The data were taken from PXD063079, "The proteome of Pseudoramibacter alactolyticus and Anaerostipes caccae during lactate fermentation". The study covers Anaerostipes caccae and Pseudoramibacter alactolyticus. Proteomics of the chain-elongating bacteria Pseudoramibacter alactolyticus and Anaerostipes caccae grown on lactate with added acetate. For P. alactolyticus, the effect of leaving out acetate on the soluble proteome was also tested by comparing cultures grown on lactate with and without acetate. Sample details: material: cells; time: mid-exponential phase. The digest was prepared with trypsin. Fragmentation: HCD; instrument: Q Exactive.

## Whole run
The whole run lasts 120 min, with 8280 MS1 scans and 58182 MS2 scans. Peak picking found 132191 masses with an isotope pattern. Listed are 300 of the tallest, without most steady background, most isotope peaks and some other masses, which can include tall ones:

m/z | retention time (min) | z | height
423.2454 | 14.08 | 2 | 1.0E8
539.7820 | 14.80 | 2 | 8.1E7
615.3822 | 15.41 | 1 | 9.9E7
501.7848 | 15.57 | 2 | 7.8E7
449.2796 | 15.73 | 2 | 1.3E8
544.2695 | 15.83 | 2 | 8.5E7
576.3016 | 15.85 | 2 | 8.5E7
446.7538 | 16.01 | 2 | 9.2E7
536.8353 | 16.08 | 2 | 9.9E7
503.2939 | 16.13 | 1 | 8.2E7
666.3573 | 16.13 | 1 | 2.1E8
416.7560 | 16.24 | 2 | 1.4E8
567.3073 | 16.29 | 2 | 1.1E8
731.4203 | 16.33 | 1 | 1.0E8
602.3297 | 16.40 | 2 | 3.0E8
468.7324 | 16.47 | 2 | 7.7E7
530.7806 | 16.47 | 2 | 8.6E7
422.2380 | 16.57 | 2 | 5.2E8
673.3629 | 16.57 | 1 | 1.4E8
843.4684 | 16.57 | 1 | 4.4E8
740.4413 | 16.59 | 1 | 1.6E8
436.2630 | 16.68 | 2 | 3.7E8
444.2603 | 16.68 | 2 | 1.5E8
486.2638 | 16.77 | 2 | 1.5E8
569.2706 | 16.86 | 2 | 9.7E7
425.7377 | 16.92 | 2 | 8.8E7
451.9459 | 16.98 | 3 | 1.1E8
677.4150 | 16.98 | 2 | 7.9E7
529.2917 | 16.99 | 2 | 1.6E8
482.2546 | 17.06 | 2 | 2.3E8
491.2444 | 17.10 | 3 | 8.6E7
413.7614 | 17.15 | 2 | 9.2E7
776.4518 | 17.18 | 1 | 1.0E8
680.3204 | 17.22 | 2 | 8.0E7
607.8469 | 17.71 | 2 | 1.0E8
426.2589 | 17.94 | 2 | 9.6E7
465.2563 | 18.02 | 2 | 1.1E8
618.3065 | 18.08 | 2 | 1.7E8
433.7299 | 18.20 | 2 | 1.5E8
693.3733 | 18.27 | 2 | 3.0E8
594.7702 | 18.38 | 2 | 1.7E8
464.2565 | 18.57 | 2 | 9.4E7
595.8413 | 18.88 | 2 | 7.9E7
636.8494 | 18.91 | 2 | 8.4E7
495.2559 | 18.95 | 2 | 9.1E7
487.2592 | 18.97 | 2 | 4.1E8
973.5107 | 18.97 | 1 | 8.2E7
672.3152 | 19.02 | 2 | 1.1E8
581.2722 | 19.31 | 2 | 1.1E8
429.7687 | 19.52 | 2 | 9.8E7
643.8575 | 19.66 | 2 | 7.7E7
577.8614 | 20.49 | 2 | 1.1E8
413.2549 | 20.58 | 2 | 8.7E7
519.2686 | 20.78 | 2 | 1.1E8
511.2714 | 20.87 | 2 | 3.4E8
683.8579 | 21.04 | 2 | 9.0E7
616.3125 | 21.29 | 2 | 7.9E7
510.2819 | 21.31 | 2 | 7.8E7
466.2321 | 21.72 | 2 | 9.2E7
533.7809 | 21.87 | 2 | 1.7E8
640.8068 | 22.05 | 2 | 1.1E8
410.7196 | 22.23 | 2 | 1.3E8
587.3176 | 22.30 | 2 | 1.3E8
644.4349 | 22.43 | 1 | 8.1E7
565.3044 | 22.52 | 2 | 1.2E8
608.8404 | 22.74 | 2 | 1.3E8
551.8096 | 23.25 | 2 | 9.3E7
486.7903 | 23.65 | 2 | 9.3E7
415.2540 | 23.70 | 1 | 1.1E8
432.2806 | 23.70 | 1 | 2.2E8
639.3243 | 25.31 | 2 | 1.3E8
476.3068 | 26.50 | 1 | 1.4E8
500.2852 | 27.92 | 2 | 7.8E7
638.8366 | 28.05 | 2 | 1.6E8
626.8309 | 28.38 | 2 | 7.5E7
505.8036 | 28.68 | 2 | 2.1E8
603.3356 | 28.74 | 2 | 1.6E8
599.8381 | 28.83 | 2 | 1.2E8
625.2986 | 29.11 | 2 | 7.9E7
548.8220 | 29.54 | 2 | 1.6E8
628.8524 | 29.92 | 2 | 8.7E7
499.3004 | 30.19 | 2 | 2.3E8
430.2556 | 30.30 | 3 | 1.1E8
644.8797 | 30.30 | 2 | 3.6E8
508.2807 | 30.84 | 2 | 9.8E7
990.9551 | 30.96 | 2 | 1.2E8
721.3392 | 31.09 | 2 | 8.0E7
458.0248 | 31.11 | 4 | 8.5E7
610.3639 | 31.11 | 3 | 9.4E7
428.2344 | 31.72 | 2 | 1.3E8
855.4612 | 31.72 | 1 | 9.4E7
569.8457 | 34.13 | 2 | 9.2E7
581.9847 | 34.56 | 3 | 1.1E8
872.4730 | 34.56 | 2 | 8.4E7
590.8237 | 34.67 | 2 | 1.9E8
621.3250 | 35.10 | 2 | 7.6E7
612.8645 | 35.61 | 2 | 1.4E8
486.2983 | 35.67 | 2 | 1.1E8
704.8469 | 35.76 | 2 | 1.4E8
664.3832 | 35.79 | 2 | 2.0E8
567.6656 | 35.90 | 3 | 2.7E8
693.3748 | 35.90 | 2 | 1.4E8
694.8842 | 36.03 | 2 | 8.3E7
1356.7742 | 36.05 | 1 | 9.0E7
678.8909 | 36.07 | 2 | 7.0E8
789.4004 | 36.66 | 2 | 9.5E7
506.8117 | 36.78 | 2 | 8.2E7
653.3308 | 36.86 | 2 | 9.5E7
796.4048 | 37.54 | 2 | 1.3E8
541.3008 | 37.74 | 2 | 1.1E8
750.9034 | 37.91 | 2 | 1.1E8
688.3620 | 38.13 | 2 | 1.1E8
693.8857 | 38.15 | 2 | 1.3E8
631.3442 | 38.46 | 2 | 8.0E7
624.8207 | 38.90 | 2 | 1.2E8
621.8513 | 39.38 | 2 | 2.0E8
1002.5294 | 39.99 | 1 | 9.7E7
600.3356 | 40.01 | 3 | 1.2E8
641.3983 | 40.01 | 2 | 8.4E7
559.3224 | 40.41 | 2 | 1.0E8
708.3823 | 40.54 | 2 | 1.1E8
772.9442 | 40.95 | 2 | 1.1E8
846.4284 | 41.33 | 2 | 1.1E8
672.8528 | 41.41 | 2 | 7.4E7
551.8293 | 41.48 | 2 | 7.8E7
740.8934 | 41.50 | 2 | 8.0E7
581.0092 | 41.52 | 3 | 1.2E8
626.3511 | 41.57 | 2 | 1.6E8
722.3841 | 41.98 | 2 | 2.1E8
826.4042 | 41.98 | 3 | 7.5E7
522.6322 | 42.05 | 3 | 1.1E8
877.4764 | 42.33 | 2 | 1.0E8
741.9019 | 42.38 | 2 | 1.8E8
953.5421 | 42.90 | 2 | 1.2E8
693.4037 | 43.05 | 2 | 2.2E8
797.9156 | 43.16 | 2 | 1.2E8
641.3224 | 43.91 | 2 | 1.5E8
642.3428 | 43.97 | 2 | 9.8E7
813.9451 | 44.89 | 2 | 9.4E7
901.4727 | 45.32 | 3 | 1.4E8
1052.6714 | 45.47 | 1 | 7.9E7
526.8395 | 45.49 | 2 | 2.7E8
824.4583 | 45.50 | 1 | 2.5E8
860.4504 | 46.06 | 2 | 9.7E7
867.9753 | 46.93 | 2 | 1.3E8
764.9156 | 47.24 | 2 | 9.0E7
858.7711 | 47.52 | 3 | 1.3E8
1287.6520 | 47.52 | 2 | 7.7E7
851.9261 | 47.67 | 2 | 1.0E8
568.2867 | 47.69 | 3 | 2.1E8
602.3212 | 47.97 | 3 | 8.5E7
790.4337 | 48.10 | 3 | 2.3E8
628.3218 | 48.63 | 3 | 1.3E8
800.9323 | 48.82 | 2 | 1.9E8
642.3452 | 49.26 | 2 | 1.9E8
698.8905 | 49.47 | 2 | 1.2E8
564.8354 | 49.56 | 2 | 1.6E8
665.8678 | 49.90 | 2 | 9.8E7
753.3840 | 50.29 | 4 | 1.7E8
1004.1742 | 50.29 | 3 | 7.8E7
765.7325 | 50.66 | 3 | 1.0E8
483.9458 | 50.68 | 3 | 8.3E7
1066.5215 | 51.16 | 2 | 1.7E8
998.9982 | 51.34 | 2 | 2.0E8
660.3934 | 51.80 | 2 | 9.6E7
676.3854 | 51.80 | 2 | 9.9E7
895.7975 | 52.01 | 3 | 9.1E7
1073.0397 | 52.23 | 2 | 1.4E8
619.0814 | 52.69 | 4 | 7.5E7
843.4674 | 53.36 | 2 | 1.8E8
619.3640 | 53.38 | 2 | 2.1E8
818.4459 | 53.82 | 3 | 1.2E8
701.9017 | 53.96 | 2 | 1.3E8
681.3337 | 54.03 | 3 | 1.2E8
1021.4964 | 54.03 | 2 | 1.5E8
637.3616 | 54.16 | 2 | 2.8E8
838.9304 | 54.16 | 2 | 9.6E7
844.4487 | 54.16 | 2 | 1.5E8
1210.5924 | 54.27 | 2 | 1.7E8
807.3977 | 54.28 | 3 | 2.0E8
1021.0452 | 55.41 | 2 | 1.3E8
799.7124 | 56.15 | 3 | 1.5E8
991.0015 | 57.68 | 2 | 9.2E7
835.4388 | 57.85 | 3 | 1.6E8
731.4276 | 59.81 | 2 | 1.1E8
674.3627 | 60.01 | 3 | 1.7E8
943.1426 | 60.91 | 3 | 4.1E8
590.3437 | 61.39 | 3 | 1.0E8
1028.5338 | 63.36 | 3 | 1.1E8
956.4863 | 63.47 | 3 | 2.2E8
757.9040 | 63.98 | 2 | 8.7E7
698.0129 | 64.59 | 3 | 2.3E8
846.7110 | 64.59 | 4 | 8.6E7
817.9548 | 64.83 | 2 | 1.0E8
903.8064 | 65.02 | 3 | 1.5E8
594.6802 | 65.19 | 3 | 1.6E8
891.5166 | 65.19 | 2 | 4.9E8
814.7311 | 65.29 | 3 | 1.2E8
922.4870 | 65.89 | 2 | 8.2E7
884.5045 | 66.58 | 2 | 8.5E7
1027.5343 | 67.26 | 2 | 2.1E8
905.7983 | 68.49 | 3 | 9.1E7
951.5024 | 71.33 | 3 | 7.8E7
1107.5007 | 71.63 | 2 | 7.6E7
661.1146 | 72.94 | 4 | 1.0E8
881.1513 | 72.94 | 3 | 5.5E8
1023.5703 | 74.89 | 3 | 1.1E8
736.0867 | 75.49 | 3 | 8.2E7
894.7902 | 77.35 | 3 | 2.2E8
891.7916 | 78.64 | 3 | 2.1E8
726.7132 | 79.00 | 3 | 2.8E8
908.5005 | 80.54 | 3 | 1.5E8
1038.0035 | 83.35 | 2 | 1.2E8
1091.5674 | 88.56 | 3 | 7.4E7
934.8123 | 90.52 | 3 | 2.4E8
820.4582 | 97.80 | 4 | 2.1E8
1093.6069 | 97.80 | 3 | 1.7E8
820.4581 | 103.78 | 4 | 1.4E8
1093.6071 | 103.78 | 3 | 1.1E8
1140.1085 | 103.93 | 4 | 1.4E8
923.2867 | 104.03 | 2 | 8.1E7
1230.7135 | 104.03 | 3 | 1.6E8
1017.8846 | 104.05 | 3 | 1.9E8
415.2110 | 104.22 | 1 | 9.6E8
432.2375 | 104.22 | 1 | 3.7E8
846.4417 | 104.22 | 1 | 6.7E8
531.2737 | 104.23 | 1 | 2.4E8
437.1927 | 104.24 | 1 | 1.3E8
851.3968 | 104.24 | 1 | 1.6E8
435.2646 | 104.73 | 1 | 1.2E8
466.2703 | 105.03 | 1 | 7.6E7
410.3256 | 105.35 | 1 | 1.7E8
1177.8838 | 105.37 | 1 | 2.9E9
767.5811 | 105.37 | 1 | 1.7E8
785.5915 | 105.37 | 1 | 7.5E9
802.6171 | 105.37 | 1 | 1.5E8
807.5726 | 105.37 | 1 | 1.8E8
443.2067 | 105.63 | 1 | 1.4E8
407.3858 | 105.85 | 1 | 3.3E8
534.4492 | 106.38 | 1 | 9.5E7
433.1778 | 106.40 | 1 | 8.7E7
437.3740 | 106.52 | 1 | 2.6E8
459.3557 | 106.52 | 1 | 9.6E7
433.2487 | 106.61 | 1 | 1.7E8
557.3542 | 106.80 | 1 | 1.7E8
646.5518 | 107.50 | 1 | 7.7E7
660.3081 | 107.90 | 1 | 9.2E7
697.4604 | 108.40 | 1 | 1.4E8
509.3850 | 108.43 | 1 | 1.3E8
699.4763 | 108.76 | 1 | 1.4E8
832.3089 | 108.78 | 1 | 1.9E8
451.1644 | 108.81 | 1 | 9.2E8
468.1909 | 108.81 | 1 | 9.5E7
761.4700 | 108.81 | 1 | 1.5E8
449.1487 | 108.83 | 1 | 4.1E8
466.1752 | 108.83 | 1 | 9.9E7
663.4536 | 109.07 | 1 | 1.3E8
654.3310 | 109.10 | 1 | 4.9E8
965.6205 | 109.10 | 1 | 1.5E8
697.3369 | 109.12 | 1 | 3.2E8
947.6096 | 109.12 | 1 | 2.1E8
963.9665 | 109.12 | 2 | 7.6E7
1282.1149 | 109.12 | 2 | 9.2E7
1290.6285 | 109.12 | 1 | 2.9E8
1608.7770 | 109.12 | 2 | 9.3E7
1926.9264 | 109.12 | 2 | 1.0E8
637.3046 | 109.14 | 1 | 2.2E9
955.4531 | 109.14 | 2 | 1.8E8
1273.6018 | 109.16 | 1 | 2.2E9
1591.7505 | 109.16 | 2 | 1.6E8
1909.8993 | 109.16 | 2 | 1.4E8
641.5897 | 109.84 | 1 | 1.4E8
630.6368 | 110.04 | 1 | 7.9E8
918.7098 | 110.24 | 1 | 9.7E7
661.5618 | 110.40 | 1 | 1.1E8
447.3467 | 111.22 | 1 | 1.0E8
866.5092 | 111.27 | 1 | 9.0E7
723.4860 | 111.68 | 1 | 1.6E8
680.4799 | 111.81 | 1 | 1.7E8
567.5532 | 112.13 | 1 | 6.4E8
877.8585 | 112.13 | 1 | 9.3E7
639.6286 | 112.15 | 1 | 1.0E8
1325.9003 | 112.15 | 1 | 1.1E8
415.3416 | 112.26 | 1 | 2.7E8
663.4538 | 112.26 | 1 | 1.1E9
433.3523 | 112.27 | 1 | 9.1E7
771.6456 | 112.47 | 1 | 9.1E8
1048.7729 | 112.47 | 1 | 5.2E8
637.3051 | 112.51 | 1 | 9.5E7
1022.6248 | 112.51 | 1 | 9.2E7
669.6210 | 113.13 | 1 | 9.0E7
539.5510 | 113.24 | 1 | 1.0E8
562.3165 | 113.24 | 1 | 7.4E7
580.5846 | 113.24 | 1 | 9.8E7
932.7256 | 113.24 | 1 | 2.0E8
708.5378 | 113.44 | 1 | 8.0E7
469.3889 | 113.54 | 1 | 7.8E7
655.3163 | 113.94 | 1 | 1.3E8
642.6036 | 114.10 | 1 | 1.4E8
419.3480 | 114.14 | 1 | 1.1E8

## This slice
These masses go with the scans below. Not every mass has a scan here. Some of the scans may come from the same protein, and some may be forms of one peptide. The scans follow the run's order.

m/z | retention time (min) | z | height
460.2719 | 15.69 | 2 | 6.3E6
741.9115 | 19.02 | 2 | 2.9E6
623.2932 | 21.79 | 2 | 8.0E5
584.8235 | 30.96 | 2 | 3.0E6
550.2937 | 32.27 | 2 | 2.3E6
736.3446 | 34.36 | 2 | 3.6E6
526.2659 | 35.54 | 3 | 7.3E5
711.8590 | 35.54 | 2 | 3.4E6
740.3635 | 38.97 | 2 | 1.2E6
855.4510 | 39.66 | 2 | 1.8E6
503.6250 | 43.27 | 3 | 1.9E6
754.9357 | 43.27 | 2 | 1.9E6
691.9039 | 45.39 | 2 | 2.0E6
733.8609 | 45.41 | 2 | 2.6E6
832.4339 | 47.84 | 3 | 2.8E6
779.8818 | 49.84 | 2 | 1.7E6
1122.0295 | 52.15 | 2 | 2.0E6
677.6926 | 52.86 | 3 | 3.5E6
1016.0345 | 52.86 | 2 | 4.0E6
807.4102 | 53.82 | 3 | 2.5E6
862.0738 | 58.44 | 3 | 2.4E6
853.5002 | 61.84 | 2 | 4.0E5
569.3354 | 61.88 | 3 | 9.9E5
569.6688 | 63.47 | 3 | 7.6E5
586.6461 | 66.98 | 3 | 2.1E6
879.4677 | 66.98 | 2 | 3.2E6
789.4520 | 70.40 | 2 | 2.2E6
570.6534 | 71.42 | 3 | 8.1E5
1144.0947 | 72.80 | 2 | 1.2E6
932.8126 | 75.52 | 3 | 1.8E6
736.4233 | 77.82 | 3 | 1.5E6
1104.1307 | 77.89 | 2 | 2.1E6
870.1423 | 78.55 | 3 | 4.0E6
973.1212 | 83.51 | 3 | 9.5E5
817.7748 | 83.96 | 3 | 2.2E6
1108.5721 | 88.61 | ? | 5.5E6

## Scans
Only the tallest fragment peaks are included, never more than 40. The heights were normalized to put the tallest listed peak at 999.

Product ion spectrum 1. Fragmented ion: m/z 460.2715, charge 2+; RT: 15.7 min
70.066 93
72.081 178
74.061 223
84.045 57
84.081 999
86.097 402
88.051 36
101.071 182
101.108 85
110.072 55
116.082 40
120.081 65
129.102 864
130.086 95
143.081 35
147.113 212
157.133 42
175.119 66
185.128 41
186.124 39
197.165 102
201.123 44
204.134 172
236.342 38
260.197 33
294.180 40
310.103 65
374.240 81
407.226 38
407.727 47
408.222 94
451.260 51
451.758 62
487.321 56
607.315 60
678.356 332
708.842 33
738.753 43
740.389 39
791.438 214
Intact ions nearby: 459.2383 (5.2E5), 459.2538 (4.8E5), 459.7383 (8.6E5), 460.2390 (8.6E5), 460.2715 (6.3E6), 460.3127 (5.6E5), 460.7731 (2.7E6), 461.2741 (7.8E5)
Matched peaks: y1 = 147.113, y2 = 294.180, y4 = 408.222, y6 = 607.315, y7 = 678.356, y8 = 791.438, y1-H2O = 129.102, y1-NH3 = 130.086, a1 = 101.108, precursor-H2O(2+) = 451.260, precursor-NH3(2+) = 451.758, Q-NH3 immonium = 84.045, K-NH3 immonium = 84.081, L/I immonium = 86.097, Q immonium = 101.071, F immonium = 120.081
Candidate peptides:
* KLAAQGGFK | 0.99

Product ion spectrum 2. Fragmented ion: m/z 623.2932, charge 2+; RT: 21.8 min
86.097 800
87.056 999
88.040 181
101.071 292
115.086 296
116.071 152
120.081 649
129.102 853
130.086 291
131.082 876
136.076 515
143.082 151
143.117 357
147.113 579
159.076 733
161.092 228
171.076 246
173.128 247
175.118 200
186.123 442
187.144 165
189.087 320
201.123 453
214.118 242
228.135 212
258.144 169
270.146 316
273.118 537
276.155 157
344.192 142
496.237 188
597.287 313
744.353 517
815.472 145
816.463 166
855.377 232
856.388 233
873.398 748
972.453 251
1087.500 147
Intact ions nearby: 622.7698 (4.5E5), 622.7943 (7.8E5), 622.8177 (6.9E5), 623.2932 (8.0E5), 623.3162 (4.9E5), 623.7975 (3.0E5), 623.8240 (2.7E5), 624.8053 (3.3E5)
Matched peaks: y1 = 147.113, y2 = 276.155, y4 = 496.237, y5 = 597.287, y6 = 744.353, y7 = 873.398, b2 = 159.076, b3 = 273.118, y1-H2O = 129.102, y1-NH3 = 130.086, y2-H2O = 258.144, a2 = 131.082, int(NV-CO) = 186.123, int(NV) = 214.118, N immonium = 87.056, F immonium = 120.081, Y immonium = 136.076
Candidate peptides:
* SANVEFTGYEK picked at isotope +1 | 0.99

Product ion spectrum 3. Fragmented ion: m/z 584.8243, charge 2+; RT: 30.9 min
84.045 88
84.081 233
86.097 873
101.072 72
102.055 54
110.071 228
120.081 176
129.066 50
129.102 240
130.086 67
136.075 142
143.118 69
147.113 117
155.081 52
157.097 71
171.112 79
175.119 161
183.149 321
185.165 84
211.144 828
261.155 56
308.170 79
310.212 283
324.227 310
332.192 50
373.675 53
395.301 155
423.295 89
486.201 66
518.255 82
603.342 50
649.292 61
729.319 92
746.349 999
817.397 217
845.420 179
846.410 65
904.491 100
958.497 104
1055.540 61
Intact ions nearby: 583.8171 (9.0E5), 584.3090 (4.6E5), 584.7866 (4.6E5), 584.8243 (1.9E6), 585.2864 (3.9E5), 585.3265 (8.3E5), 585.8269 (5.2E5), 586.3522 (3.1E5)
Matched peaks: y1 = 147.113, y2 = 261.155, y3 = 332.192, y5 = 518.255, y6 = 649.292, y7 = 746.349, y7(2+) = 373.675, y8 = 845.420, y9 = 958.497, y10 = 1055.540, b2 = 211.144, b3 = 324.227, b4 = 423.295, y1-H2O = 129.102, y1-NH3 = 130.086, y7-NH3 = 729.319, a2 = 183.149, a4 = 395.301, int(PLV) = 310.212, int(PMGEA) = 486.201, E-H2O immonium = 84.045, K-NH3 immonium = 84.081, L/I immonium = 86.097, E immonium = 102.055
Candidate peptides:
* LPLVPMGEANK | 0.99

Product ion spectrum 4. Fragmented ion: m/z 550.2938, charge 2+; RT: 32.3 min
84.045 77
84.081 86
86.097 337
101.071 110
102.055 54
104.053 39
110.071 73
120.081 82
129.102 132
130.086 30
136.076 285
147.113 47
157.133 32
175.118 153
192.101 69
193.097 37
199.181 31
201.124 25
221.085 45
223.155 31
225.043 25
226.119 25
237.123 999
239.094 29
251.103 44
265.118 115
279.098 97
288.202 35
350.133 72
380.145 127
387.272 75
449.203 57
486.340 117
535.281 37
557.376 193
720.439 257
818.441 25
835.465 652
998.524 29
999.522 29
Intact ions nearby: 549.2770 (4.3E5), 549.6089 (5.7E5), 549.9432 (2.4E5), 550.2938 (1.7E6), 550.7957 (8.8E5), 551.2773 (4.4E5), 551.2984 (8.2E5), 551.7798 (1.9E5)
Matched peaks: y1 = 175.118, y2 = 288.202, y3 = 387.272, y4 = 486.340, y5 = 557.376, y6 = 720.439, y7 = 835.465, y8 = 998.524, b2 = 265.118, b3 = 380.145, y7-NH3 = 818.441, a2 = 237.123, int(YD-CO) = 251.103, int(YD) = 279.098, int(DYA) = 350.133, int(DYAV) = 449.203, L/I immonium = 86.097, Y immonium = 136.076, y8 M+1 = 999.522
Candidate peptides:
* TYDYAVVLR | 0.99

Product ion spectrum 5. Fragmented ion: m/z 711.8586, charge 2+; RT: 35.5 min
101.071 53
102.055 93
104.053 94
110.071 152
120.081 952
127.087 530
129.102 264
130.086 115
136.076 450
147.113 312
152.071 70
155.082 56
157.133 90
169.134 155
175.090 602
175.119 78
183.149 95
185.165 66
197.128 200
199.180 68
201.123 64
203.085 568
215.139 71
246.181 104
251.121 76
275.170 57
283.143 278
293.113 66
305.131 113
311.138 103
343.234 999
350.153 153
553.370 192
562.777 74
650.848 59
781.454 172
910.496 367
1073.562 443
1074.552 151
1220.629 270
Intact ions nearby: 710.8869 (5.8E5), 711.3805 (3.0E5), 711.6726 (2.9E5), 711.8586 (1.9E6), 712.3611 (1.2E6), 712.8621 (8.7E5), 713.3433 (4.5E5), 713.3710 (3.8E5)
Matched peaks: y1 = 147.113, y2 = 246.181, y3 = 343.234, y5 = 553.370, y7 = 781.454, y8 = 910.496, y9 = 1073.562, y10 = 1220.629, b2 = 203.085, b3 = 350.153, y1-H2O = 129.102, y1-NH3 = 130.086, a2 = 175.090, int(PV-CO) = 169.134, int(PV) = 197.128, int(FY-CO) = 283.143, int(YE) = 293.113, int(FY) = 311.138, E immonium = 102.055, M immonium = 104.053, F immonium = 120.081, Y immonium = 136.076
Candidate peptides:
* AMFYENNPIPVK | 0.99

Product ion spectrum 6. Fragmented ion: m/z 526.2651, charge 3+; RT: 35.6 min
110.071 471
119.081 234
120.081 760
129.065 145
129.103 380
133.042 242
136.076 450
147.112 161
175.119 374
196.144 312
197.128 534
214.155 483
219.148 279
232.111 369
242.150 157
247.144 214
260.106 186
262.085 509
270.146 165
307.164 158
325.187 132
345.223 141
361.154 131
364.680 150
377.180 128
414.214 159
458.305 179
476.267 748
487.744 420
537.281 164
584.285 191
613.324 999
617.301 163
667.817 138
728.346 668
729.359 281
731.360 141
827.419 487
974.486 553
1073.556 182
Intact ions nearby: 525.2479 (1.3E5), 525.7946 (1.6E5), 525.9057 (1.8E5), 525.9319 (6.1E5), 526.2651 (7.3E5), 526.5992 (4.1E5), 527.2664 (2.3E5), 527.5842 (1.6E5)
Matched peaks: y1 = 175.119, y4 = 476.267, y5 = 613.324, y5(2+) = 307.164, y6 = 728.346, y6(2+) = 364.680, y7 = 827.419, y7(2+) = 414.214, y8 = 974.486, y8(2+) = 487.744, y9 = 1073.556, y9(2+) = 537.281, y10(2+) = 617.301, y11(2+) = 667.817, b2 = 242.150, b3-H2O = 325.187, b5-H2O = 584.285, b6-H2O = 731.360, a2 = 214.155, int(VF-CO) = 219.148, int(C[+57.0215]V-CO) = 232.111, int(VF) = 247.144, int(C[+57.0215]V) = 260.106, int(TC[+57.0215]) = 262.085, int(TC[+57.0215]V) = 361.154, H immonium = 110.071, F immonium = 120.081, C(cam) immonium = 133.042
Candidate peptides:
* QLTC[+57.0215]VFVDHGLMR picked at isotope +1 | 0.99

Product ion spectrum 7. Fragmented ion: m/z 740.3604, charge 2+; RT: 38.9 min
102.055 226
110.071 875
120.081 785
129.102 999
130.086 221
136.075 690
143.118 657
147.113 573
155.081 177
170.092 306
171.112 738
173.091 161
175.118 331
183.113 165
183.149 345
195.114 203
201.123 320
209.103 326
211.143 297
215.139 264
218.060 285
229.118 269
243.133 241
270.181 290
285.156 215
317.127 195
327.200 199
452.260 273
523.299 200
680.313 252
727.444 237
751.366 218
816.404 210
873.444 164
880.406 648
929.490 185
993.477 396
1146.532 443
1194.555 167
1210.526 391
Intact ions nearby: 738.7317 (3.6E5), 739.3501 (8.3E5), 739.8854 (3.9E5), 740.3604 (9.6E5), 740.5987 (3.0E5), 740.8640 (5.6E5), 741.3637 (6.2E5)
Matched peaks: y1 = 147.113, y7 = 751.366, y8 = 880.406, y9 = 993.477, y11 = 1210.526, b2 = 171.112, b3 = 270.181, b4 = 327.200, y1-H2O = 129.102, y1-NH3 = 130.086, y8-CH4SO = 816.404, y9-CH4SO = 929.490, a2 = 143.118, int(VGC[+57.0215]) = 317.127, E immonium = 102.055
Candidate peptides:
* GLVGC[+57.0215]IEATDAM[+15.9949]VK | 0.99

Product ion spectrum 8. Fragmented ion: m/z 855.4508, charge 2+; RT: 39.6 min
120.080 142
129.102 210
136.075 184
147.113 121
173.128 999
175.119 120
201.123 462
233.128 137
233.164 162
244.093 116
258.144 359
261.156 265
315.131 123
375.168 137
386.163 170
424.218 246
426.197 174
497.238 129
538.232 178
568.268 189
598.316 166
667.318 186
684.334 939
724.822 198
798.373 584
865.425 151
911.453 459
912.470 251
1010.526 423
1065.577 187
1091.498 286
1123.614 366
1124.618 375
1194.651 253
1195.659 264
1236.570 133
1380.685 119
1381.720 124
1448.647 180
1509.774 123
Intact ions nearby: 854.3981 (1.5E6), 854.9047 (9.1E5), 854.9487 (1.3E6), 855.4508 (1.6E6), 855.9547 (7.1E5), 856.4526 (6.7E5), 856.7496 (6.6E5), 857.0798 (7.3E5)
Matched peaks: y1 = 147.113, y2 = 261.156, y3 = 424.218, y5 = 684.334, y6 = 798.373, y7 = 911.453, y8 = 1010.526, y9 = 1123.614, y10 = 1194.651, b2 = 201.123, b3 = 258.144, y1-H2O = 129.102, b5-H2O = 426.197, b6-H2O = 497.238, b7-H2O = 568.268, a2 = 173.128, int(GAD) = 244.093, int(GADA) = 315.131, int(NPY) = 375.168, int(NPYY) = 538.232, Y immonium = 136.075, y9 M+1 = 1124.618, y10 M+1 = 1195.659
Candidate peptides:
* TVGADAALVINPYYNK picked at isotope +1 | 0.99

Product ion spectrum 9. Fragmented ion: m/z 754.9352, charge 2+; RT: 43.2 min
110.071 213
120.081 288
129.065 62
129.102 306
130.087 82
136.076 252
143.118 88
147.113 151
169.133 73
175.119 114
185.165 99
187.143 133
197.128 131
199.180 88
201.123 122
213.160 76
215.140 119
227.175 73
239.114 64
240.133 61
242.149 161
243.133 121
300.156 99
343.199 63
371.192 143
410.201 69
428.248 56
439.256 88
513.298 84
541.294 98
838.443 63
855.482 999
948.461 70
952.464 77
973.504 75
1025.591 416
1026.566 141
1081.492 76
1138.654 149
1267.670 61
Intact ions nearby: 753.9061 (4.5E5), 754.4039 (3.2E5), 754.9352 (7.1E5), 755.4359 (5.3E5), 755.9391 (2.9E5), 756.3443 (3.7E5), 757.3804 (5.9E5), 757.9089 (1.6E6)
Matched peaks: y1 = 175.119, y7 = 855.482, y7(2+) = 428.248, y9 = 1025.591, y9(2+) = 513.298, b2 = 129.065, b3 = 242.149, b4 = 371.192, b6 = 541.294, a4 = 343.199, int(LV-CO) = 185.165, int(LV) = 213.160, int(LE-CO) = 215.140, int(LE) = 243.133, int(GLE) = 300.156, H immonium = 110.071, Y immonium = 136.076
Candidate peptides:
* AGLELGIPAHLVYR | 0.99

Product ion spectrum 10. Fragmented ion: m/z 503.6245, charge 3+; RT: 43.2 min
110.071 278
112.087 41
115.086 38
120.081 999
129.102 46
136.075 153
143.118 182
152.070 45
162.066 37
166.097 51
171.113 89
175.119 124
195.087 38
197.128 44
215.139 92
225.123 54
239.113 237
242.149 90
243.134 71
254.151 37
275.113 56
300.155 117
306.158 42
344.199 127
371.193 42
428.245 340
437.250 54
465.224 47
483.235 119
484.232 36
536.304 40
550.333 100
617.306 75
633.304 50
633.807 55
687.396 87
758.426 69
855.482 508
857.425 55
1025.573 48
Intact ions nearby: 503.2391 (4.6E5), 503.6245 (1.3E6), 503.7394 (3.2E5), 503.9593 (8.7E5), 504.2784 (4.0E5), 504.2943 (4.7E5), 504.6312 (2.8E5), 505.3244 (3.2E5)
Same neutral mass as scan 9, at another charge and at about the same time. Recurring here: scan 9's b3, b4, y1, y7 and y7(2+).
Matched peaks: y1 = 175.119, y3 = 437.250, y4 = 550.333, y5 = 687.396, y5(2+) = 344.199, y6 = 758.426, y7 = 855.482, y7(2+) = 428.245, b3 = 242.149, b4 = 371.193, int(GL-CO) = 143.118, int(GL) = 171.113, int(LE-CO) = 215.139, int(LE-H2O) = 225.123, int(LE) = 243.134, int(GLE) = 300.155, int(PAH) = 306.158, H immonium = 110.071, R-NH3 immonium = 112.087, Y immonium = 136.075
Candidate peptides:
* AGLELGIPAHLVYR | 0.99

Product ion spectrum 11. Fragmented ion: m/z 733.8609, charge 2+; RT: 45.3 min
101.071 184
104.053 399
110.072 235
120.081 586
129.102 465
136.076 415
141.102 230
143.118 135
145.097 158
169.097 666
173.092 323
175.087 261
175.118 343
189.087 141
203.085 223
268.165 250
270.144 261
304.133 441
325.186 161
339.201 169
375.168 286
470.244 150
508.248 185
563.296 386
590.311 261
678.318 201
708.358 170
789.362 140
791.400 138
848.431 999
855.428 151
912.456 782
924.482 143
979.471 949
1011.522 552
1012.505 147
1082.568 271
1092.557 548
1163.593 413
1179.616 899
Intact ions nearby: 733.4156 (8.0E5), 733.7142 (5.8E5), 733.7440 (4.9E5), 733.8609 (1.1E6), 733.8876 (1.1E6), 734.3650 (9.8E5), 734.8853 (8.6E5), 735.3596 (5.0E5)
Matched peaks: y1 = 175.118, y5 = 563.296, y6 = 678.318, y7 = 791.400, y8 = 848.431, y9 = 979.471, y10 = 1092.557, y11 = 1163.593, b2 = 173.092, b3 = 304.133, b4 = 375.168, b5-H2O = 470.244, a2 = 145.097, int(AM) = 203.085, M immonium = 104.053
Candidate peptides:
* TAMALMGLDTGVMR | 0.99

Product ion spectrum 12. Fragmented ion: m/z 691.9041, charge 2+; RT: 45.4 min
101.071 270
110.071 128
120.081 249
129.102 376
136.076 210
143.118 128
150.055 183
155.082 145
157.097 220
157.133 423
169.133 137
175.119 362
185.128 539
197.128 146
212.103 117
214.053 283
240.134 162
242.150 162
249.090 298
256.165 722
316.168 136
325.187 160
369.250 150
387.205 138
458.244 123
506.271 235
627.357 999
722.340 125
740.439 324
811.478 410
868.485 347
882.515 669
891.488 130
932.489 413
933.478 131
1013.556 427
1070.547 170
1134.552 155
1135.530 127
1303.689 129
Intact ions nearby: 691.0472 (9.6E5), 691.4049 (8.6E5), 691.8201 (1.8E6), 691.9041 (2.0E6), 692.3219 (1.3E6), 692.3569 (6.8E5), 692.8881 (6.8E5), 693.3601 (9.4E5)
Matched peaks: y1 = 175.119, y6 = 627.357, y7 = 740.439, y8 = 811.478, y9 = 882.515, y10 = 1013.556, b2 = 185.128, b3 = 256.165, b4 = 369.250, a2 = 157.133, int(GV-CO) = 129.102, int(GV) = 157.097, int(ALM) = 316.168, int(PAGV) = 325.187, int(ALMA) = 387.205, Q immonium = 101.071
Candidate peptides:
* ALALMAALPAGVQR picked at isotope +1 | 0.99

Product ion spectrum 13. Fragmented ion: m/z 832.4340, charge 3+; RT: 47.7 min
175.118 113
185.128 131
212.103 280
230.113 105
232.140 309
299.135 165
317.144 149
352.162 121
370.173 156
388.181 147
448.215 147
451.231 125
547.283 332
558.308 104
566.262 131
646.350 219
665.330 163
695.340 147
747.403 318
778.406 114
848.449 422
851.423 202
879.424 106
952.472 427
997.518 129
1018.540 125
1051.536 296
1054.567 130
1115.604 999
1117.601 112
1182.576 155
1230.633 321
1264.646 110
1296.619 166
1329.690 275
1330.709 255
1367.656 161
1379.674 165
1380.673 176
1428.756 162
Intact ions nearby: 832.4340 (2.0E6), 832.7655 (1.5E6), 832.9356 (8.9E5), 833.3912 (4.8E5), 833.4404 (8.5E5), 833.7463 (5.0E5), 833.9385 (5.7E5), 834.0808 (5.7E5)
Matched peaks: y1 = 175.118, y2 = 232.140, y4 = 448.215, y5 = 547.283, y6 = 646.350, y7 = 747.403, y8 = 848.449, y10 = 1018.540, y11 = 1115.604, y11(2+) = 558.308, y12 = 1230.633, y13 = 1329.690, y14 = 1428.756, y19(2+) = 997.518, b3 = 230.113, b4 = 317.144, b5 = 388.181, b13 = 1264.646, b14 = 1379.674, b3-H2O = 212.103, b4-H2O = 299.135, b5-H2O = 370.173, int(AI) = 185.128, int(HVVD) = 451.231, b14 M+1 = 1380.673
Candidate peptides:
* ASASAIAEEVHVVDPGLTTVVTDGR picked at isotope +1 | 0.99

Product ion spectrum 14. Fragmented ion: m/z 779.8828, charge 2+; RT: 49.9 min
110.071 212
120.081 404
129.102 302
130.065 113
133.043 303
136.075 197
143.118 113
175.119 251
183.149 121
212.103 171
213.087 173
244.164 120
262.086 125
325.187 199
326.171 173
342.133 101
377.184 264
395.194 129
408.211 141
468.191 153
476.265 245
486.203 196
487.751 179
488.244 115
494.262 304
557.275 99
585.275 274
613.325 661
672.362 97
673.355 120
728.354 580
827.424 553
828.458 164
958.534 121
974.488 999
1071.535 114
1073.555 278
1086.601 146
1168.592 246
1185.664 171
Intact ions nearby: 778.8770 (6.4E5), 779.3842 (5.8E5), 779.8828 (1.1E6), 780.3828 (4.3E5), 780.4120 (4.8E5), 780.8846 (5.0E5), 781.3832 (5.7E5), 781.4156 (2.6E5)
Matched peaks: y1 = 175.119, y4 = 476.265, y5 = 613.325, y6 = 728.354, y7 = 827.424, y8 = 974.488, y8(2+) = 487.751, y9 = 1073.555, b3 = 326.171, b4 = 486.203, b5 = 585.275, b4-H2O = 468.191, a5 = 557.275, int(TC[+57.0215]) = 262.086, H immonium = 110.071, F immonium = 120.081, C(cam) immonium = 133.043
Candidate peptides:
* [-17.0265]-QLTC[+57.0215]VFVDHGLMR | 0.99

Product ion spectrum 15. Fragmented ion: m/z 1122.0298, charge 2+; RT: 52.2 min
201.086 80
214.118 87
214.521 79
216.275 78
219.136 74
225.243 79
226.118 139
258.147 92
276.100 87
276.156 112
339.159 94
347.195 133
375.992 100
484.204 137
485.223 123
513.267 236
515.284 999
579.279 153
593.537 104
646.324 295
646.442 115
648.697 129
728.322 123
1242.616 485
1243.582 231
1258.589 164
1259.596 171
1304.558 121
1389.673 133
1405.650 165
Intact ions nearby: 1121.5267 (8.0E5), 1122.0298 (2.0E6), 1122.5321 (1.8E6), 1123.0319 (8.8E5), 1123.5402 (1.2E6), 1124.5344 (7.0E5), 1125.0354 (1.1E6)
Matched peaks: -
Candidate peptides: unidentified

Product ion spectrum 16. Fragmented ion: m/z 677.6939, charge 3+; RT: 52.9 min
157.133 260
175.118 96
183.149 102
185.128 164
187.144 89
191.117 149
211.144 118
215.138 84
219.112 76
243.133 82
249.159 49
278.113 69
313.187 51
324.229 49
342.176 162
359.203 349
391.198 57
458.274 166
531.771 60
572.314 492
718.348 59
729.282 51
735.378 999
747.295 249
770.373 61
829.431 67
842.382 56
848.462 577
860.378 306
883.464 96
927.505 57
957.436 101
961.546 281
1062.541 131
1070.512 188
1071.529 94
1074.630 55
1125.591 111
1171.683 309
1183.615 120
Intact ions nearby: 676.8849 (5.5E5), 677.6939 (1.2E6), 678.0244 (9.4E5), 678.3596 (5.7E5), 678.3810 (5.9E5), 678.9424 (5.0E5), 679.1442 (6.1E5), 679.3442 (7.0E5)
Matched peaks: y1 = 175.118, y3 = 359.203, y4 = 458.274, y5 = 572.314, y6 = 735.378, y7 = 848.462, y8 = 961.546, y9 = 1074.630, y10 = 1171.683, b2 = 185.128, b7 = 747.295, b8 = 860.378, b9 = 957.436, b10 = 1070.512, y3-NH3 = 342.176, y6-NH3 = 718.348, b7-H2O = 729.282, a2 = 157.133, int(LP-CO) = 183.149, int(LP) = 211.144, int(EL-CO) = 215.138, int(EL) = 243.133, int(YN) = 278.113, int(LPL) = 324.229, int(IYN) = 391.198
Candidate peptides:
* AIADSC[+57.0215]ELPLIIYNVPSR | 0.99

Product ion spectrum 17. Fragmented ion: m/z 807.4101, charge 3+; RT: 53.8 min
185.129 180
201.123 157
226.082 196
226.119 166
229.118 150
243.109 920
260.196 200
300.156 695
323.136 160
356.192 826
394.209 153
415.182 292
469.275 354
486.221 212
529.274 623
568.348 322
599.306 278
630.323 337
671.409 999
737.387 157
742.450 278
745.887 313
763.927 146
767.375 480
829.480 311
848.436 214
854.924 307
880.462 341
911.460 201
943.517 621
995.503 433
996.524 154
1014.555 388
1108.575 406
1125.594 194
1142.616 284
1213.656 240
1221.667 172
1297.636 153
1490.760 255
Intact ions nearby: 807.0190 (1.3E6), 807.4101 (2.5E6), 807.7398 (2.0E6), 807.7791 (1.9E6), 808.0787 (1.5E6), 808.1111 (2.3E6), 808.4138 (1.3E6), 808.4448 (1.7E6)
Matched peaks: y4 = 529.274, y5 = 630.323, y6 = 767.375, y7 = 880.462, y8 = 995.503, y9 = 1108.575, y10 = 1221.667, y13 = 1490.760, y13(2+) = 745.887, y15(2+) = 854.924, y16(2+) = 911.460, b2 = 185.129, b3 = 300.156, b6 = 599.306, int(ADLD) = 415.182
Candidate peptides:
* IADLDAISMGPDILDIHTPQER | 0.99

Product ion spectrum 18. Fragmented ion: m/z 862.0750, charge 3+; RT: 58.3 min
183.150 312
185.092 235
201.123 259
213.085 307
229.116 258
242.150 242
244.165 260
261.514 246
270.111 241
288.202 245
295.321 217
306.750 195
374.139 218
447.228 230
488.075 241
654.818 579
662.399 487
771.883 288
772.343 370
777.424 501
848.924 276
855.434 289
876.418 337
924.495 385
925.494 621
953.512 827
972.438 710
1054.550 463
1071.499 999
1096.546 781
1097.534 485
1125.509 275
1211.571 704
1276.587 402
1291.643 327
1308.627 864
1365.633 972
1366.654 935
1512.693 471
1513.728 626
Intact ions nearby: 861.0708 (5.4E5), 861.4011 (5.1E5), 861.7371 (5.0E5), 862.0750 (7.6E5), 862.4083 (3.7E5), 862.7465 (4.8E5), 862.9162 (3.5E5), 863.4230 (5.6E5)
Matched peaks: y2 = 288.202, y5 = 662.399, y6 = 777.424, y7 = 924.495, y9 = 1096.546, y10 = 1211.571, y11 = 1308.627, y11(2+) = 654.818, y12 = 1365.633, y13 = 1512.693, b7 = 772.343, b9 = 972.438, b10 = 1071.499, int(PD-CO) = 185.092, int(PD) = 213.085, int(GPD) = 270.111, y7 M+1 = 925.494
Candidate peptides:
* KNEGDEVEAVFGPDGDFDLNFIR picked at isotope +1 | 0.99

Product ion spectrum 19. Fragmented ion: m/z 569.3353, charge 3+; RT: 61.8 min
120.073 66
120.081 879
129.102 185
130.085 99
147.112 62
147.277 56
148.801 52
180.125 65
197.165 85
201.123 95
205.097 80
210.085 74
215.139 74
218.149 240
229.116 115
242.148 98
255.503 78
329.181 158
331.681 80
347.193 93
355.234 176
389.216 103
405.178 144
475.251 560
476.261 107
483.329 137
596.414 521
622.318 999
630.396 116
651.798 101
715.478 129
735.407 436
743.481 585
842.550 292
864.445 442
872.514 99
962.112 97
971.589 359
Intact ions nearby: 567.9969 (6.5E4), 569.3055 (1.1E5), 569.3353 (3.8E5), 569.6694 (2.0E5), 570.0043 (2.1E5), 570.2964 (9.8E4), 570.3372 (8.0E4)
Matched peaks: y1 = 147.112, y2 = 218.149, y3 = 347.193, y5 = 475.251, y6 = 622.318, y7 = 735.407, y8 = 864.445, b5 = 483.329, b6 = 596.414, b7 = 743.481, b8 = 842.550, b9 = 971.589, y1-H2O = 129.102, y1-NH3 = 130.085, y2-NH3 = 201.123, y3-H2O = 329.181, int(FG) = 205.097, int(VE) = 229.116, int(IGA) = 242.148, int(IIGA) = 355.234, int(GALF) = 389.216, int(FGAE) = 405.178, F immonium = 120.081
Candidate peptides:
* KIIGALFVEIFGAEAK | 0.99

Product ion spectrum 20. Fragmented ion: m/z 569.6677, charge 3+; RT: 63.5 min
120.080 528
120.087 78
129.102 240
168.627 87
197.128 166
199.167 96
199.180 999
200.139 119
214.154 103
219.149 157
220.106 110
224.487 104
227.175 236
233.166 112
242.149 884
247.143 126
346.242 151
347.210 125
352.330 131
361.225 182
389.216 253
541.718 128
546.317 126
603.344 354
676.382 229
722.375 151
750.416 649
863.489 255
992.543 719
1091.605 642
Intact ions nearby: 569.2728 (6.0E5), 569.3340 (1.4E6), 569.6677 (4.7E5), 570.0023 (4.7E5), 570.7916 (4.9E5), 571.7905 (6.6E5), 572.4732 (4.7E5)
Matched peaks: y3 = 346.242, y5 = 546.317, y6 = 603.344, y7 = 750.416, y8 = 863.489, y9 = 992.543, y10 = 1091.605, y12(2+) = 676.382, b2 = 227.175, y1-H2O = 129.102, a2 = 199.180, int(AK) = 200.139, int(FV-CO) = 219.149, int(IGA) = 242.149, int(FV) = 247.143, int(GALF) = 389.216, F immonium = 120.080
Candidate peptides:
* IIGALFVEIFGAEAKK picked at isotope +1 | 0.99

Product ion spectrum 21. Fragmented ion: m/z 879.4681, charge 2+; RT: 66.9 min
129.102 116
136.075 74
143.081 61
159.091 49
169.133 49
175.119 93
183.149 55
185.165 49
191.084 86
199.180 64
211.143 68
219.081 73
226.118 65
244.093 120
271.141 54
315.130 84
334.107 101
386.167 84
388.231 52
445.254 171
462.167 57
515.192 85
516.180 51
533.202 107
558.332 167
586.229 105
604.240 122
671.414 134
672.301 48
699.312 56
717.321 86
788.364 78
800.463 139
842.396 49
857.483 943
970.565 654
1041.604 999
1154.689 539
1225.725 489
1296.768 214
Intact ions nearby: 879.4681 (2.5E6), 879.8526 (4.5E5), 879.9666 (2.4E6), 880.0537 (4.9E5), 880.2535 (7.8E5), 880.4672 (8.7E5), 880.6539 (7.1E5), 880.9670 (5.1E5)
Matched peaks: y1 = 175.119, y4 = 388.231, y5 = 445.254, y6 = 558.332, y7 = 671.414, y8 = 800.463, y9 = 857.483, y10 = 970.565, y11 = 1041.604, y12 = 1154.689, y13 = 1225.725, y14 = 1296.768, b2 = 219.081, b3 = 334.107, b4 = 462.167, b5 = 533.202, b6 = 604.240, b7 = 717.321, b8 = 788.364, b5-H2O = 515.192, b5-NH3 = 516.180, b6-H2O = 586.229, b7-H2O = 699.312, a2 = 191.084, int(AA) = 143.081, int(DQ) = 244.093, int(QAA) = 271.141, int(DQA) = 315.130, int(DQAA) = 386.167
Candidate peptides:
* SMDQAALALGEIIGAAAR | 0.99

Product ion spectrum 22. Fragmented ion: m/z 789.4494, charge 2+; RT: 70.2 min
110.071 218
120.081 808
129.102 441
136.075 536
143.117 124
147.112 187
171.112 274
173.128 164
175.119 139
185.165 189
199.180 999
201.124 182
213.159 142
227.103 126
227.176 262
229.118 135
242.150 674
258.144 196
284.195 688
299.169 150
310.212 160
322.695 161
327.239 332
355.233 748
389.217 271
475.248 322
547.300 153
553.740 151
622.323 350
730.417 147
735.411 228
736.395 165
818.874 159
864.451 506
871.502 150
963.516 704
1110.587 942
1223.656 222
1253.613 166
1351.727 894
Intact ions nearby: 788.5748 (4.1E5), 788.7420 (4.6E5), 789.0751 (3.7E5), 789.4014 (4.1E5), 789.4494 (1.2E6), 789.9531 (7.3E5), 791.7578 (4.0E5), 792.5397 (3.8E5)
Against scan 19, this peptide measures about 128.10 Da lighter. Shared peaks include that scan's y1, y5, y6, y7 and y8. Moved by the same mass: scan 19's b5 to 355.233 (b4 here).
Matched peaks: y1 = 147.112, y5 = 475.248, y6 = 622.323, y7 = 735.411, y8 = 864.451, y9 = 963.516, y10 = 1110.587, y11 = 1223.656, y13 = 1351.727, b2 = 227.176, b3 = 284.195, b4 = 355.233, y1-H2O = 129.102, y2-NH3 = 201.124, a2 = 199.180, a4 = 327.239, int(IG-CO) = 143.117, int(IG) = 171.112, int(VE) = 229.118, int(IGA) = 242.150, int(GALF) = 389.217, F immonium = 120.081
Candidate peptides:
* IIGALFVEIFGAEAK | 0.99

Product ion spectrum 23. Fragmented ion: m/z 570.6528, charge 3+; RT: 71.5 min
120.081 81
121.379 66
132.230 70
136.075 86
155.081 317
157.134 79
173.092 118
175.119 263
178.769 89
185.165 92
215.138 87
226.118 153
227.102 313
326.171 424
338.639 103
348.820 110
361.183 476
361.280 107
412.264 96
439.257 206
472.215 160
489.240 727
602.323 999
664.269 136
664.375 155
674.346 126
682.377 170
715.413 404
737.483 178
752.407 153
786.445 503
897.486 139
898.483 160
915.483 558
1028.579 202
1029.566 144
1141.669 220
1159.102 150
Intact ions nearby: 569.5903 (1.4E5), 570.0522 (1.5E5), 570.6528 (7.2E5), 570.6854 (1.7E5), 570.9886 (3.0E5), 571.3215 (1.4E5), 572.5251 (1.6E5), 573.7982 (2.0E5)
Matched peaks: y1 = 175.119, y3 = 361.183, y4 = 489.240, y5 = 602.323, y6 = 715.413, y7 = 786.445, y8 = 915.483, y9 = 1028.579, y10 = 1141.669, b2 = 173.092, b7 = 682.377, y4-NH3 = 472.215, y8-H2O = 897.486, b2-H2O = 155.081, b3-H2O = 226.118, b7-H2O = 664.375, int(PE) = 227.102, int(PEV) = 326.171, int(PEVL) = 439.257
Candidate peptides:
* ATAPEVLIEAILQADR | 0.99

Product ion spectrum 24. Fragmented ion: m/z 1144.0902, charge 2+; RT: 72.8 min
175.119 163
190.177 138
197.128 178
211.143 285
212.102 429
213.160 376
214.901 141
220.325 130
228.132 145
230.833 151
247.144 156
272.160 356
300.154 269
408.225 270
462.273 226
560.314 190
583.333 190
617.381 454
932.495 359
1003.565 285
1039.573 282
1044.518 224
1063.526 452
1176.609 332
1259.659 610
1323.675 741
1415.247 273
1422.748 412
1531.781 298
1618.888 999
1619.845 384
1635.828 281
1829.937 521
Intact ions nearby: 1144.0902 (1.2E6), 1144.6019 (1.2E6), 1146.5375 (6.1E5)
Matched peaks: y4 = 462.273, y8 = 932.495, y9 = 1063.526, y10 = 1176.609, y11 = 1323.675, y12 = 1422.748, b3 = 272.160, int(PV) = 197.128, int(PN) = 212.102, int(VF) = 247.144, int(IAD) = 300.154, int(PNPV) = 408.225
Candidate peptides:
* SAIADPNPVVFLMNQDLMALK | 0.90

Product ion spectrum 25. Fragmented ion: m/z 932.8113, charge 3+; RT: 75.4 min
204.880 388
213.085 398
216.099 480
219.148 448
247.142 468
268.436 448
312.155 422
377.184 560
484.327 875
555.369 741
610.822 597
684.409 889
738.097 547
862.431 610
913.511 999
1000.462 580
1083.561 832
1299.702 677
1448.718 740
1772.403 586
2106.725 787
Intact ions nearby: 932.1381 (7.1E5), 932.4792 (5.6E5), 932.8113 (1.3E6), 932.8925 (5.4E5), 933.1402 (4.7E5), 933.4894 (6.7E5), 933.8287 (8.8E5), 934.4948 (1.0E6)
Matched peaks: y4 = 484.327, y5 = 555.369, y6 = 684.409, b3 = 216.099
Candidate peptides:
* TGGIGAEIAASVIESDTFDYLEAPIVR picked at isotope +2 | 0.60
* another sequence or form | 0.40

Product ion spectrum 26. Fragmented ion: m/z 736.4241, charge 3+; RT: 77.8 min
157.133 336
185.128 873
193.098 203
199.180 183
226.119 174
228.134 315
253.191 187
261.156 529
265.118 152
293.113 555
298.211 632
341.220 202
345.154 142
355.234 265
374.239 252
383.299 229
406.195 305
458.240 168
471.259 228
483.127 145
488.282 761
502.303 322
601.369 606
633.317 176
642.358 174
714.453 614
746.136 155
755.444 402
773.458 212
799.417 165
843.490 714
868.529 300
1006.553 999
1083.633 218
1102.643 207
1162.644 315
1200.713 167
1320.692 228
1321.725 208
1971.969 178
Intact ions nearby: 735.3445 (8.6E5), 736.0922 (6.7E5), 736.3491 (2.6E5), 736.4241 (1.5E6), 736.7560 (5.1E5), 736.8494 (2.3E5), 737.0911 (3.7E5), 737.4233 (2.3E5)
Matched peaks: y2 = 261.156, y3 = 374.239, y4 = 488.282, y5 = 601.369, y6 = 714.453, y7 = 843.490, y8 = 1006.553, y10 = 1162.644, y12 = 1320.692, b2 = 185.128, b3 = 298.211, b8 = 773.458, b13 = 1200.713, y4-NH3 = 471.259, b8-H2O = 755.444, b9-H2O = 868.529, b12-H2O = 1083.633, a2 = 157.133, int(IN) = 228.134, int(YE-CO) = 265.118, int(YE) = 293.113, int(LIN) = 341.220, int(ALLG) = 355.234, int(YEL) = 406.195
Candidate peptides:
* IALLGFGTIGTGVYELINLNK picked at isotope +1 | 0.99

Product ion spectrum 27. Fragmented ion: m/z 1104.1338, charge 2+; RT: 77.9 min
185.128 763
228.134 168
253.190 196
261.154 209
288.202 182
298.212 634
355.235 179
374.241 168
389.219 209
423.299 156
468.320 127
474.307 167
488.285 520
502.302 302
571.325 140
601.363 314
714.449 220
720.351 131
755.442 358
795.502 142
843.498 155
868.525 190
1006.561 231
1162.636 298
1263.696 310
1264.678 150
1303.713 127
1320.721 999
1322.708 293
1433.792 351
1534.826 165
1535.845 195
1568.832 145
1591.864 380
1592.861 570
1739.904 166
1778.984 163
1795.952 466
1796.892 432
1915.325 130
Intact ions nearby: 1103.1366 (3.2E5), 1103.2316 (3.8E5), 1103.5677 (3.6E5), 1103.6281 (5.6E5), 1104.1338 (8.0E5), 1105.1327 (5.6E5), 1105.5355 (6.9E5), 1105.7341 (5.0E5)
Matched peaks: y2 = 261.154, y3 = 374.241, y4 = 488.285, y5 = 601.363, y6 = 714.449, y7 = 843.498, y8 = 1006.561, y10 = 1162.636, y11 = 1263.696, y12 = 1320.721, y13 = 1433.792, y14 = 1534.826, y15 = 1591.864, y17 = 1795.952, b2 = 185.128, b3 = 298.212, b5 = 468.320, y12-NH3 = 1303.713, b8-H2O = 755.442, b9-H2O = 868.525, int(IN) = 228.134, int(ALLG) = 355.235, y15 M+1 = 1592.861
Candidate peptides:
* IALLGFGTIGTGVYELINLNK picked at isotope +1 | 0.99

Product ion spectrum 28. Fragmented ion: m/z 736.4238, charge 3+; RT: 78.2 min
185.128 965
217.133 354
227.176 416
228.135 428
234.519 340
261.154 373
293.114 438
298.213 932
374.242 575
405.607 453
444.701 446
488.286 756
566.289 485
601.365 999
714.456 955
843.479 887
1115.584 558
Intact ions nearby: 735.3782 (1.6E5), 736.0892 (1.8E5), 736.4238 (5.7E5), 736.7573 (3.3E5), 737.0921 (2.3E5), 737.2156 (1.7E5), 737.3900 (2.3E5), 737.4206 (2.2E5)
Matched peaks: y2 = 261.154, y3 = 374.242, y4 = 488.286, y5 = 601.365, y6 = 714.456, y7 = 843.479, b2 = 185.128, b3 = 298.213, int(LL) = 227.176, int(IN) = 228.135, int(YE) = 293.114
Candidate peptides:
* IALLGFGTIGTGVYELINLNK picked at isotope +1 | 0.90

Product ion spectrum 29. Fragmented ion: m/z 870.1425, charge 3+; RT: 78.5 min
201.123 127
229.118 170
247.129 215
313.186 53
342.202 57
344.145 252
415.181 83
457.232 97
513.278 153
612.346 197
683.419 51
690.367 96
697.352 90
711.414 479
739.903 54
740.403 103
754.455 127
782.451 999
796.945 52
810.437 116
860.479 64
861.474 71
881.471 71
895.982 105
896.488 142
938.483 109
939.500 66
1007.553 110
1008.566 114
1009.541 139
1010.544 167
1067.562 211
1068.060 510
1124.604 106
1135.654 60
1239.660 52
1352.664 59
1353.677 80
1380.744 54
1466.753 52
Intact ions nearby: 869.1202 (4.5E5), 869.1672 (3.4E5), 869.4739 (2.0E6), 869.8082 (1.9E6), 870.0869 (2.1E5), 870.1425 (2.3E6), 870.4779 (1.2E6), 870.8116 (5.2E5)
Matched peaks: y2 = 247.129, b4 = 513.278, b5 = 612.346, b6 = 711.414, b7 = 782.451, b10 = 1135.654, b12(2+) = 690.367, b13(2+) = 739.903, b15(2+) = 860.479, b19(2+) = 1067.562, y2-H2O = 229.118, y3-H2O = 342.202, y17-H2O(2+) = 939.500, a6 = 683.419, a7 = 754.455, int(LQA) = 313.186, int(EDV) = 344.145, int(AIDD) = 415.181, int(EDVL) = 457.232, int(PQKEDV) = 697.352, b13(2+) M+1 = 740.403, b19(2+) M+1 = 1068.060
Candidate peptides:
* RLQDVVAPQKEDVLQAIDDLLDL picked at isotope +2 | 0.90
* RLQDVVAPQKEDVLQ[+0.9840]AIDDLLDL picked at isotope +1 | 0.10

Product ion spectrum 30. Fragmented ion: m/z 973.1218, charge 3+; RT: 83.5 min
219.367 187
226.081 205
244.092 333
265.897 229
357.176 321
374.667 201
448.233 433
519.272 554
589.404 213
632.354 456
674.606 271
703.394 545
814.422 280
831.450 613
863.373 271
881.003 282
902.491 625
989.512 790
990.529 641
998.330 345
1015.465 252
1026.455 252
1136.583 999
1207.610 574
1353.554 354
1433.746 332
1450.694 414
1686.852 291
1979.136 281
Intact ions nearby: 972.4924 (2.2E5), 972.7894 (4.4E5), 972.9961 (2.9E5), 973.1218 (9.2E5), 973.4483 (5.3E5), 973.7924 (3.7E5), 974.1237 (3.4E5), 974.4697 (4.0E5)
Matched peaks: -
Candidate peptides: no peptide assigned

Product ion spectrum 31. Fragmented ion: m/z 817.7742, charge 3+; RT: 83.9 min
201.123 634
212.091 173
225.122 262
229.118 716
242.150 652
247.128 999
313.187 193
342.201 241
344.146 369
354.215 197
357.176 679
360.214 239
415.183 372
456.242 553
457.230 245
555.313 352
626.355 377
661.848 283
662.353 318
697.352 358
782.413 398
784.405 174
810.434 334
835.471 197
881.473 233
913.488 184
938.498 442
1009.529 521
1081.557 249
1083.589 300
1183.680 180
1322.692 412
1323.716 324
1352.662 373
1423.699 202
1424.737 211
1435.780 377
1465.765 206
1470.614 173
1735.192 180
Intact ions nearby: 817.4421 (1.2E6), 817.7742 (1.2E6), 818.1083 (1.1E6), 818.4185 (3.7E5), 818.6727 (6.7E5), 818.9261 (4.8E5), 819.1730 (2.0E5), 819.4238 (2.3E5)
Matched peaks: y2 = 247.128, y3 = 360.214, b2 = 242.150, b3 = 357.176, b4 = 456.242, b5 = 555.313, b6 = 626.355, b12 = 1322.692, b12(2+) = 661.848, b13 = 1435.780, b14(2+) = 782.413, y2-H2O = 229.118, y3-H2O = 342.201, b2-NH3 = 225.122, int(LQA) = 313.187, int(EDV) = 344.146, int(PQK) = 354.215, int(AIDD) = 415.183, int(EDVL) = 457.230, int(PQKEDV) = 697.352, b12(2+) M+1 = 662.353
Candidate peptides:
* LQDVVAPQKEDVLQAIDDLLDL picked at isotope +1 | 0.90

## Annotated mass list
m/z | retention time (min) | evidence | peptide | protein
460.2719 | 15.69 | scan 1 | KLAAQGGFK | guaA
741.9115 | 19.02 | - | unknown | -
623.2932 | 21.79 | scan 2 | SANVEFTGYEK picked at isotope +1 | BMC domain protein (E6MKE4)
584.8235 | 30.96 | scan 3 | LPLVPMGEANK | dapA
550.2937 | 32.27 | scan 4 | TYDYAVVLR | guaA
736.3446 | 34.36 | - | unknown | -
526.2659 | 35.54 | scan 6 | QLTC[+57.0215]VFVDHGLMR picked at isotope +1 | guaA
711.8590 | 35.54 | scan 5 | AMFYENNPIPVK | dapA
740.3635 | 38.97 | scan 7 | GLVGC[+57.0215]IEATDAM[+15.9949]VK | BMC domain protein (E6MKE4)
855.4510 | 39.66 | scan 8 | TVGADAALVINPYYNK picked at isotope +1 | dapA
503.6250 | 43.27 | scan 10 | AGLELGIPAHLVYR | guaA
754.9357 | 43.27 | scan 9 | AGLELGIPAHLVYR | guaA
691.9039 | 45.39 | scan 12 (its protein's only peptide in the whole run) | ALALMAALPAGVQR picked at isotope +1 | pepD (rests on one peptide)
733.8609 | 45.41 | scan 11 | TAMALMGLDTGVMR | dapA
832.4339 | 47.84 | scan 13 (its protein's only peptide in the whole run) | ASASAIAEEVHVVDPGLTTVVTDGR picked at isotope +1 | pepD (rests on one peptide)
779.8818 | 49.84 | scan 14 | [-17.0265]-QLTC[+57.0215]VFVDHGLMR | guaA
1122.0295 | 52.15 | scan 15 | unknown | -
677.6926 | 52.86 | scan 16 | AIADSC[+57.0215]ELPLIIYNVPSR | dapA
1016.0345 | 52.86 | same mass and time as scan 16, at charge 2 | AIADSC[+57.0215]ELPLIIYNVPSR | dapA
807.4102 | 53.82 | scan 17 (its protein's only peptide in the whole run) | IADLDAISMGPDILDIHTPQER | pepD (rests on one peptide)
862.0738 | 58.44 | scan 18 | KNEGDEVEAVFGPDGDFDLNFIR picked at isotope +1 | guaA
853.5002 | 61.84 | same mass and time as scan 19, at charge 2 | KIIGALFVEIFGAEAK | guaA
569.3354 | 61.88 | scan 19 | KIIGALFVEIFGAEAK | guaA
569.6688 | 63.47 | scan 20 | IIGALFVEIFGAEAKK picked at isotope +1 | guaA
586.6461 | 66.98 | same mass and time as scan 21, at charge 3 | SMDQAALALGEIIGAAAR | Transketolase, C-terminal domain protein (E6MDH9)
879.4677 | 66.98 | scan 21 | SMDQAALALGEIIGAAAR | Transketolase, C-terminal domain protein (E6MDH9)
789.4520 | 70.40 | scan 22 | IIGALFVEIFGAEAK | guaA
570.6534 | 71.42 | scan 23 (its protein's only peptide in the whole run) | ATAPEVLIEAILQADR | dhaD (rests on one peptide)
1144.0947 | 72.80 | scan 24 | SAIADPNPVVFLMNQDLMALK | Transketolase, C-terminal domain protein (E6MDH9)
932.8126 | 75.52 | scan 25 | TGGIGAEIAASVIESDTFDYLEAPIVR picked at isotope +2 (uncertain) | Transketolase, C-terminal domain protein (E6MDH9), if the peptide is right
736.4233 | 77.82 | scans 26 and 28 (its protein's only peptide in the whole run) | IALLGFGTIGTGVYELINLNK picked at isotope +1 | Homoserine dehydrogenase (E6MEF0) (rests on one peptide)
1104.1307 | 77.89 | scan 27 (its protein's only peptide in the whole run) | IALLGFGTIGTGVYELINLNK picked at isotope +1 | Homoserine dehydrogenase (E6MEF0) (rests on one peptide)
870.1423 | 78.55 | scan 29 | RLQDVVAPQKEDVLQAIDDLLDL picked at isotope +2 | Transketolase, C-terminal domain protein (E6MDH9)
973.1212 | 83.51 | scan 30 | unknown | -
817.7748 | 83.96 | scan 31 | LQDVVAPQKEDVLQAIDDLLDL picked at isotope +1 | Transketolase, C-terminal domain protein (E6MDH9)
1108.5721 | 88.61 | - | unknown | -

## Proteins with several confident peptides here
- Scans 1, 4, 6, 9, 10, 14, 18, 19, 20 and 22: 8 peptides of GMP synthase [glutamine-hydrolyzing] (guaA, E6MDI1). These scans cover residues 249-284, 306-330, 391-404 and 469-477 of its 529 residues.
- Scans 2 and 7: 2 peptides of BMC domain protein (HMP0721_2480, E6MKE4). These scans cover residues 13-37 of its 91 residues.
- Scans 3, 5, 8, 11 and 16: 5 peptides of 4-hydroxy-tetrahydrodipicolinate synthase (dapA, E6MK28). These scans cover residues 97-112, 124-141 and 246-282 of its 296 residues.
- Scans 12, 13 and 17: 3 peptides of Cytosol non-specific dipeptidase (pepD, E6MJ33). These scans cover residues 278-302, 322-335 and 443-464 of its 484 residues.
- Scans 21, 24, 29 and 31: 4 peptides of Transketolase, C-terminal domain protein (HMP0721_0061, E6MDH9). These scans cover residues 82-99, 158-178 and 301-323 of its 323 residues. Scan 25 may belong here too.